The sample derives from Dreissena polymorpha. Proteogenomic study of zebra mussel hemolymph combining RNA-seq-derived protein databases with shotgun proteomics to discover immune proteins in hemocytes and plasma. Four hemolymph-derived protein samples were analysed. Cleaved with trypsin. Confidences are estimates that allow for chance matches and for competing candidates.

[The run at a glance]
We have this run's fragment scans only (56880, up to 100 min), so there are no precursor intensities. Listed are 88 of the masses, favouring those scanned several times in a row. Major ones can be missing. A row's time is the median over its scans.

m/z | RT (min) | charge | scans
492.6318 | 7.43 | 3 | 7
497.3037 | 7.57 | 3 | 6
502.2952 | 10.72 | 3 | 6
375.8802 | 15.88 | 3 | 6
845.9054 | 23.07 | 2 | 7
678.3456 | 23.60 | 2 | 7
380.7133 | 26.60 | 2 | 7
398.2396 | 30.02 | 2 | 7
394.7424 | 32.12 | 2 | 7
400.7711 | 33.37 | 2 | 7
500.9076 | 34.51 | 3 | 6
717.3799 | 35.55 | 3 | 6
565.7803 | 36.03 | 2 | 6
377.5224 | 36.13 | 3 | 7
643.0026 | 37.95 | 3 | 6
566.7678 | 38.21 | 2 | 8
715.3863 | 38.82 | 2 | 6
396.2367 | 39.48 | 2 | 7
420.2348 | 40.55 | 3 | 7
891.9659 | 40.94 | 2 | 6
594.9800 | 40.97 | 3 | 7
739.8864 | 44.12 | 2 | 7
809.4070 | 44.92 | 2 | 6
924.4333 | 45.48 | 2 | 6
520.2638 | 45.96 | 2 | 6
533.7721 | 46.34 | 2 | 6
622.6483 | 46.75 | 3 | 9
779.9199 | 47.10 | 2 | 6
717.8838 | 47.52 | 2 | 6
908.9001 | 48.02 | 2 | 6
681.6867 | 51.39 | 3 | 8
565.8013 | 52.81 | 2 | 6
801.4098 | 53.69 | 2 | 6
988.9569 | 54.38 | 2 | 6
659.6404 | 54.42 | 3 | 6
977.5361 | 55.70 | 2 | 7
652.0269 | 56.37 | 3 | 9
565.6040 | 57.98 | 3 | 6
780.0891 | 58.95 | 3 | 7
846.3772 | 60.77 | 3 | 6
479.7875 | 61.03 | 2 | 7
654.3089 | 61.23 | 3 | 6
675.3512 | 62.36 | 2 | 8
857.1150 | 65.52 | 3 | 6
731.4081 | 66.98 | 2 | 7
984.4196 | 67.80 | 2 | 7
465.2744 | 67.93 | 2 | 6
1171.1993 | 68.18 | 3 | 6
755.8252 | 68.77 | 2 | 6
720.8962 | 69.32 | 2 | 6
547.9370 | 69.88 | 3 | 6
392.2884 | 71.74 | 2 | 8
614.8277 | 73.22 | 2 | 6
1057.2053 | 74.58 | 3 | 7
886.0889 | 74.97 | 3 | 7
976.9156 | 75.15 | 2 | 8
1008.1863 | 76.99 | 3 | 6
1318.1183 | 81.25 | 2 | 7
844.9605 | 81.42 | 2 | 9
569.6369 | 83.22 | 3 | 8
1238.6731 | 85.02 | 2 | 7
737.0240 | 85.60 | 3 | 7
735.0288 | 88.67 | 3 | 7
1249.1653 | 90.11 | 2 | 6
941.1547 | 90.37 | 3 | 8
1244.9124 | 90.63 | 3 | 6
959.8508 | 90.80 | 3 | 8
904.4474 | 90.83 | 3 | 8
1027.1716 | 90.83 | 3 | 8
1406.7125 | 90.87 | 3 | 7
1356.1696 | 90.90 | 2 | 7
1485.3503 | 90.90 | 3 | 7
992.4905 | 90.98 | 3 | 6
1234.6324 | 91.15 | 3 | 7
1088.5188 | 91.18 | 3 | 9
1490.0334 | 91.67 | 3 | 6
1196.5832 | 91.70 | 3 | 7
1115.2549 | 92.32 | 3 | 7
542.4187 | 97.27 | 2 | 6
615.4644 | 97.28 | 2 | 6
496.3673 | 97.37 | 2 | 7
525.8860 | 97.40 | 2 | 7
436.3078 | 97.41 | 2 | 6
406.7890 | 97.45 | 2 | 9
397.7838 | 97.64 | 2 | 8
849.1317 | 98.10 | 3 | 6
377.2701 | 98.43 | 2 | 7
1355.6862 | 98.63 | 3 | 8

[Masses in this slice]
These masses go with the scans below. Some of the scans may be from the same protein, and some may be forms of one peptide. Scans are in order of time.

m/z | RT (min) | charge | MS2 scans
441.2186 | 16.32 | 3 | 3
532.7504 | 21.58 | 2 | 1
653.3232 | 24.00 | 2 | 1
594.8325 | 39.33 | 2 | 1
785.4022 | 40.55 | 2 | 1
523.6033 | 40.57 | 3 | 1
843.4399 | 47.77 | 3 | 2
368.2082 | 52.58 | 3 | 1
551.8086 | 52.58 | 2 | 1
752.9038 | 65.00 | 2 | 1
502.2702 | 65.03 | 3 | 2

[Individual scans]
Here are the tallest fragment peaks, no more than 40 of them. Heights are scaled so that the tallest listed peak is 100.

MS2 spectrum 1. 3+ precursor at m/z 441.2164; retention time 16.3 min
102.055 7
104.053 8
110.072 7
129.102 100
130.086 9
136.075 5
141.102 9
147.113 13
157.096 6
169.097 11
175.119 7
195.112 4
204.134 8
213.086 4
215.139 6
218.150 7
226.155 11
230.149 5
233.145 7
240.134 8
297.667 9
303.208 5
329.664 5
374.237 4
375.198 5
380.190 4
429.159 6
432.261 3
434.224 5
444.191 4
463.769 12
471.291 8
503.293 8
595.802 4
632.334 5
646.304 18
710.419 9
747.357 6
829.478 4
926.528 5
Interpreted peaks: 147.113 y1; 218.150 y2; 434.224 y4; 646.304 y6; 747.357 y7; 129.102 y1-H2O; 130.086 y1-NH3; 240.134 b2-H2O; 444.191 b4-H2O; 329.664 b6-H2O^2+; 102.055 a1; 230.149 a2; 429.159 PDTD internal; 104.053 immonium M
Rank 1: EKGM(+15.99)ITPDTDAK
Match confidence: very likely, 90%
From: ATP synthase alpha subunit C-terminal domain-containing protein (DPMN_112918, A0A9D4KHR7)

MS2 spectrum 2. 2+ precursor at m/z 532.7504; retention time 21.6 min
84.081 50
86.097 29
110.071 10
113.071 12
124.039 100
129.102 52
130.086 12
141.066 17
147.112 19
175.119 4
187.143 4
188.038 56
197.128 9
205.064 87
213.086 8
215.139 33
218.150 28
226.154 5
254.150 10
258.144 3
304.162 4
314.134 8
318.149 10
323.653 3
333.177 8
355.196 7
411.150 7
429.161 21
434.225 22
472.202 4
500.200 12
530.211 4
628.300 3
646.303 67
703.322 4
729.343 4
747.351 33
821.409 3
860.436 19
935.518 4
Against scan 1, this peptide measures about 257.14 Da lighter. Shared peaks include scan 1's y1, y2, y4, y6 and y7.
Interpreted peaks: 147.112 y1; 218.150 y2; 333.177 y3; 434.225 y4; 646.303 y6; 323.653 y6^2+; 747.351 y7; 860.436 y8; 205.064 b2; 318.149 b3; 129.102 y1-H2O; 130.086 y1-NH3; 628.300 y6-H2O; 729.343 y7-H2O; 141.066 b2-CH4SO; 254.150 b3-CH4SO; 355.196 b4-CH4SO; 187.143 IT-CO internal; 197.128 IT-H2O internal; 213.086 PD internal; 215.139 IT internal; 314.134 TPD internal; 429.161 PDTD internal; 500.200 PDTDA internal; 84.081 immonium K-NH3; 86.097 immonium L/I
Rank 1: GM(+15.99)ITPDTDAK
Match confidence: near certain, 99%
From: ATP synthase alpha subunit C-terminal domain-containing protein (DPMN_112918, A0A9D4KHR7)

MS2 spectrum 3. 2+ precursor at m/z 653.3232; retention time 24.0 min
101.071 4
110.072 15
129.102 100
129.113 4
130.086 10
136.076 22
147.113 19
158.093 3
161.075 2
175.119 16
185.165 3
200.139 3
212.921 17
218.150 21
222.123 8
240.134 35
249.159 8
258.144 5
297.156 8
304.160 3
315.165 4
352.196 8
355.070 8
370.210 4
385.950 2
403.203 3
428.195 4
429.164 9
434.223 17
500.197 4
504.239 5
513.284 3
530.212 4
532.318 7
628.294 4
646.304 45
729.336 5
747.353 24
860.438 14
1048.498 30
Relative to scan 1, the neutral mass is about 16.00 Da lighter. Recurring here: that scan's y1, y2, y4, y6 and y7.
Interpreted peaks: 147.113 y1; 218.150 y2; 434.223 y4; 646.304 y6; 747.353 y7; 860.438 y8; 1048.498 y10; 258.144 b2; 315.165 b3; 129.102 y1-H2O; 130.086 y1-NH3; 200.139 y2-H2O; 628.294 y6-H2O; 729.336 y7-H2O; 240.134 b2-H2O; 297.156 b3-H2O; 428.195 b4-H2O; 403.203 GMIT internal; 429.164 PDTD internal; 500.197 PDTDA internal
Rank 1: EKGMITPDTDAK
Match confidence: near certain, 99%
From: ATP synthase alpha subunit C-terminal domain-containing protein (DPMN_112918, A0A9D4KHR7)

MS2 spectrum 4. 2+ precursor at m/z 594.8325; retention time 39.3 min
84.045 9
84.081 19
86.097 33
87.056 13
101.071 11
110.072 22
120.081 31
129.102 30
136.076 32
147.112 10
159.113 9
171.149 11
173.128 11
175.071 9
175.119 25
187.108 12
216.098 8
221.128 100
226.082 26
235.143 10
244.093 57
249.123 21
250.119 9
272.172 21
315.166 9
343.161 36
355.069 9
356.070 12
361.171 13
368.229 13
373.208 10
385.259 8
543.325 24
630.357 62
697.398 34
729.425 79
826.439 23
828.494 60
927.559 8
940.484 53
Interpreted peaks: 175.119 y1; 385.259 y3; 543.325 y5; 630.357 y6; 729.425 y7; 828.494 y8; 927.559 y9; 175.071 b2; 361.171 b4; 368.229 y3-NH3; 244.093 b3-H2O; 343.161 b4-H2O; 159.113 SV-CO internal; 187.108 SV internal; 373.208 SSVV internal; 86.097 immonium L/I
Rank 1: SSSVVVSGTPIR
Match confidence: near certain, 99%
From: Fumarylacetoacetase (DPMN_162591, A0A9D4EQU1)

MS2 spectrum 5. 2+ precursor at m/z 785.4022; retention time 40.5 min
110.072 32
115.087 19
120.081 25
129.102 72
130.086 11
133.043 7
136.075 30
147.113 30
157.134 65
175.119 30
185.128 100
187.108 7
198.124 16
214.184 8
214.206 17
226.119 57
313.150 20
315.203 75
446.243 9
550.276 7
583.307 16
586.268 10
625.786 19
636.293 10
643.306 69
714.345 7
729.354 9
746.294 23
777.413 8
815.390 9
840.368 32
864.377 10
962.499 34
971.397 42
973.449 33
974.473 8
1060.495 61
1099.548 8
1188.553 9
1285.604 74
Interpreted peaks: 147.113 y1; 315.203 y3; 446.243 y4; 583.307 y5; 714.345 y6; 815.390 y7; 1060.495 y10; 1188.553 y11; 1285.604 y12; 643.306 y12^2+; 185.128 b2; 129.102 y1-H2O; 130.086 y1-NH3; 586.268 y11-NH3^2+; 157.134 a2; 198.124 PQ-CO internal; 226.119 PQ internal; 313.150 PQS internal; 110.072 immonium H
Rank 1: ALVPQSSATMHMPAK isolated at M+1
Match confidence: near certain, 99%
From: Fumarylacetoacetase (DPMN_162591, A0A9D4EQU1)

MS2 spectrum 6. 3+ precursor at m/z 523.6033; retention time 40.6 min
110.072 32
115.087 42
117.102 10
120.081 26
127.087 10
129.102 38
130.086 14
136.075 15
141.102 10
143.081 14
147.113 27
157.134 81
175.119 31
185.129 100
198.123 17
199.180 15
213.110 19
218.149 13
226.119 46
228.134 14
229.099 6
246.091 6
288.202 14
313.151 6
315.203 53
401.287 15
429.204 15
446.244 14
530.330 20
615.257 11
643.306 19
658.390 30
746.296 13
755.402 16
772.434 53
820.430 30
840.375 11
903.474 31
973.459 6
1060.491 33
Interpreted peaks: 147.113 y1; 218.149 y2; 315.203 y3; 446.244 y4; 973.459 y9; 1060.491 y10; 643.306 y12^2+; 429.204 y12^3+; 185.129 b2; 129.102 y1-H2O; 130.086 y1-NH3; 157.134 a2; 198.123 PQ-CO internal; 226.119 PQ internal; 229.099 MP internal; 313.151 PQS internal; 110.072 immonium H
Rank 1: ALVPQSSATMHMPAK
Match confidence: near certain, 99%
From: Fumarylacetoacetase (DPMN_162591, A0A9D4EQU1)

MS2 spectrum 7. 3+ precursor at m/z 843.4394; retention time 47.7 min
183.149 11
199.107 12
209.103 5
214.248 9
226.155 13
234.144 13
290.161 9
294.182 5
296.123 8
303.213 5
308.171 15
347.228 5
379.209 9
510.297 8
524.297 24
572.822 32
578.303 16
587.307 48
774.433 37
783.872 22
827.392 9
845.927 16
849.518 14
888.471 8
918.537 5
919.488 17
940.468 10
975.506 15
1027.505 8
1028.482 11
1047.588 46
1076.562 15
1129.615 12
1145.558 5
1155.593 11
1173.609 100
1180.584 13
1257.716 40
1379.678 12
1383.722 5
Interpreted peaks: none made
Rank 1: no peptide assigned

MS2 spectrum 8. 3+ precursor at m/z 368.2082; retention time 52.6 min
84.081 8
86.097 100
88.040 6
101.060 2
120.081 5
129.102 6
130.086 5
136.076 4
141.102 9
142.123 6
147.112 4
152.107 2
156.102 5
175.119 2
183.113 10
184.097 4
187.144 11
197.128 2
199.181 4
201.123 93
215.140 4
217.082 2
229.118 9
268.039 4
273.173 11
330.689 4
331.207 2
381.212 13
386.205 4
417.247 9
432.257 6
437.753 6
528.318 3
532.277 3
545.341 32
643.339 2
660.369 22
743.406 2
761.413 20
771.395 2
Interpreted peaks: 147.112 y1; 432.257 y3; 545.341 y4; 273.173 y4^2+; 660.369 y5; 330.689 y5^2+; 761.413 y6; 381.212 y6^2+; 437.753 y7^2+; 229.118 b2; 129.102 y1-H2O; 130.086 y1-NH3; 528.318 y4-NH3; 643.339 y5-NH3; 743.406 y6-H2O; 88.040 a1; 201.123 a2; 187.144 LT-CO internal; 197.128 LT-H2O internal; 215.140 LT internal; 217.082 TD internal; 84.081 immonium K-NH3; 86.097 immonium L/I
Rank 1: DLLTDIREK
Match confidence: near certain, 99%
From: ATP synthase alpha subunit C-terminal domain-containing protein (DPMN_112918, A0A9D4KHR7)

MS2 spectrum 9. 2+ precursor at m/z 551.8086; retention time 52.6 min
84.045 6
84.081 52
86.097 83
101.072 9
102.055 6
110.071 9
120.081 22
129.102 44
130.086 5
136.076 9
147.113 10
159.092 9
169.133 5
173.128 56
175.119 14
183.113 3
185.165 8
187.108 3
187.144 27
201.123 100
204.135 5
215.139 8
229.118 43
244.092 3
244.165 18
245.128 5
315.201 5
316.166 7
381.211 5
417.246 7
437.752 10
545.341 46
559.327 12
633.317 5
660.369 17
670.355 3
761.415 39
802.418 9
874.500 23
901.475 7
Same neutral mass as scan 8, at another charge and at about the same time. Shared peaks include scan 8's b2, y1, y4, y5, y6, y6^2+ and y7^2+.
Interpreted peaks: 147.113 y1; 545.341 y4; 660.369 y5; 761.415 y6; 381.211 y6^2+; 874.500 y7; 437.752 y7^2+; 229.118 b2; 129.102 y1-H2O; 130.086 y1-NH3; 201.123 a2; 187.144 LT-CO internal; 215.139 LT internal; 84.045 immonium E-H2O; 84.081 immonium K-NH3; 86.097 immonium L/I; 102.055 immonium E
Rank 1: DLLTDIREK
Match confidence: near certain, 99%
From: ATP synthase alpha subunit C-terminal domain-containing protein (DPMN_112918, A0A9D4KHR7)

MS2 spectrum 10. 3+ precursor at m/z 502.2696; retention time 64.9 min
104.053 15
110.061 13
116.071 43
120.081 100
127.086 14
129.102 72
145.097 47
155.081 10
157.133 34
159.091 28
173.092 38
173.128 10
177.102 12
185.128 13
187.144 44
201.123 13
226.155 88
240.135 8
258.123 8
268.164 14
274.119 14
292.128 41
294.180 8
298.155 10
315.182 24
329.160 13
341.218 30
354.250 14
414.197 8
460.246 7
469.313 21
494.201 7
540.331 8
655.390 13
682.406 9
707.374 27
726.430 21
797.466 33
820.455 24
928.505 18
Interpreted peaks: 116.071 y1; 341.218 y3; 469.313 y4; 655.390 y5; 726.430 y6; 797.466 y7; 928.505 y8; 173.092 b2; 226.155 y2-H2O; 155.081 b2-H2O; 268.164 b3-H2O; 145.097 a2; 173.128 IS-CO internal; 201.123 IS internal; 258.123 AW internal; 274.119 MAA internal; 292.128 SGF internal; 315.182 WK internal; 329.160 AAW internal; 354.250 KPK internal; 540.331 WKPK internal; 104.053 immonium M; 120.081 immonium F; 159.091 immonium W
Rank 1: ATISGFMAAWKPKP
Match confidence: near certain, 99%
From: ATP synthase alpha subunit C-terminal domain-containing protein (DPMN_112918, A0A9D4KHR7)

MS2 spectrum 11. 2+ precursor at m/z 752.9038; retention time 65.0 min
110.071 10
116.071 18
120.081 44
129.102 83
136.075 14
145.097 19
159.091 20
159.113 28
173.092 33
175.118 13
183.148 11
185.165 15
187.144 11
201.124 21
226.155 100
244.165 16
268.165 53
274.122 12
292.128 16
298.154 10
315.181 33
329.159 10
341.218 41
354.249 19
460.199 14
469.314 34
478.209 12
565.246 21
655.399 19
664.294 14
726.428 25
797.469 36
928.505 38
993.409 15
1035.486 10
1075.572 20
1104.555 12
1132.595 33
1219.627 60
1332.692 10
The same neutral mass as scan 10, at another charge and at about the same time. Recurring here: scan 10's b2, y1, y3, y4, y5, y6, y7 and y8.
Interpreted peaks: 116.071 y1; 244.165 y2; 341.218 y3; 469.314 y4; 655.399 y5; 726.428 y6; 797.469 y7; 928.505 y8; 1075.572 y9; 1132.595 y10; 1219.627 y11; 173.092 b2; 226.155 y2-H2O; 268.165 b3-H2O; 145.097 a2; 201.124 IS internal; 274.122 MAA internal; 292.128 SGF internal; 315.181 WK internal; 329.159 AAW internal; 354.249 KPK internal; 460.199 MAAW internal; 120.081 immonium F; 159.091 immonium W
Rank 1: ATISGFMAAWKPKP
Match confidence: near certain, 99%
From: ATP synthase alpha subunit C-terminal domain-containing protein (DPMN_112918, A0A9D4KHR7)

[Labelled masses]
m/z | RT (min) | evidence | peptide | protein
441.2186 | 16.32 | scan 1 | EKGM(+15.99)ITPDTDAK | ATP synthase alpha subunit C-terminal domain-containing protein (A0A9D4KHR7)
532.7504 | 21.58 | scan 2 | GM(+15.99)ITPDTDAK | ATP synthase alpha subunit C-terminal domain-containing protein (A0A9D4KHR7)
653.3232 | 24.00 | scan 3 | EKGMITPDTDAK | ATP synthase alpha subunit C-terminal domain-containing protein (A0A9D4KHR7)
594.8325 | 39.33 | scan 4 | SSSVVVSGTPIR | Fumarylacetoacetase (A0A9D4EQU1)
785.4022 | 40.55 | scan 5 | ALVPQSSATMHMPAK isolated at M+1 | Fumarylacetoacetase (A0A9D4EQU1)
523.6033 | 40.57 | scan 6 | ALVPQSSATMHMPAK | Fumarylacetoacetase (A0A9D4EQU1)
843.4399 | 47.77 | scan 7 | unknown | -
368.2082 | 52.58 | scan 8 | DLLTDIREK | ATP synthase alpha subunit C-terminal domain-containing protein (A0A9D4KHR7)
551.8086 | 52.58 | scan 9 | DLLTDIREK | ATP synthase alpha subunit C-terminal domain-containing protein (A0A9D4KHR7)
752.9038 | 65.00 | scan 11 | ATISGFMAAWKPKP | ATP synthase alpha subunit C-terminal domain-containing protein (A0A9D4KHR7)
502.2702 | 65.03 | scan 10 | ATISGFMAAWKPKP | ATP synthase alpha subunit C-terminal domain-containing protein (A0A9D4KHR7)

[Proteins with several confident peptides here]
- Scans 1, 2, 3, 8, 9, 10 and 11: 4 peptides of ATP synthase alpha subunit C-terminal domain-containing protein (DPMN_112918, A0A9D4KHR7). These scans cover residues 43-61 and 64-77 of its 77 residues.
- Scans 4, 5 and 6: 2 peptides of Fumarylacetoacetase (DPMN_162591, A0A9D4EQU1). These scans cover residues 106-120 and 163-174 of its 418 residues.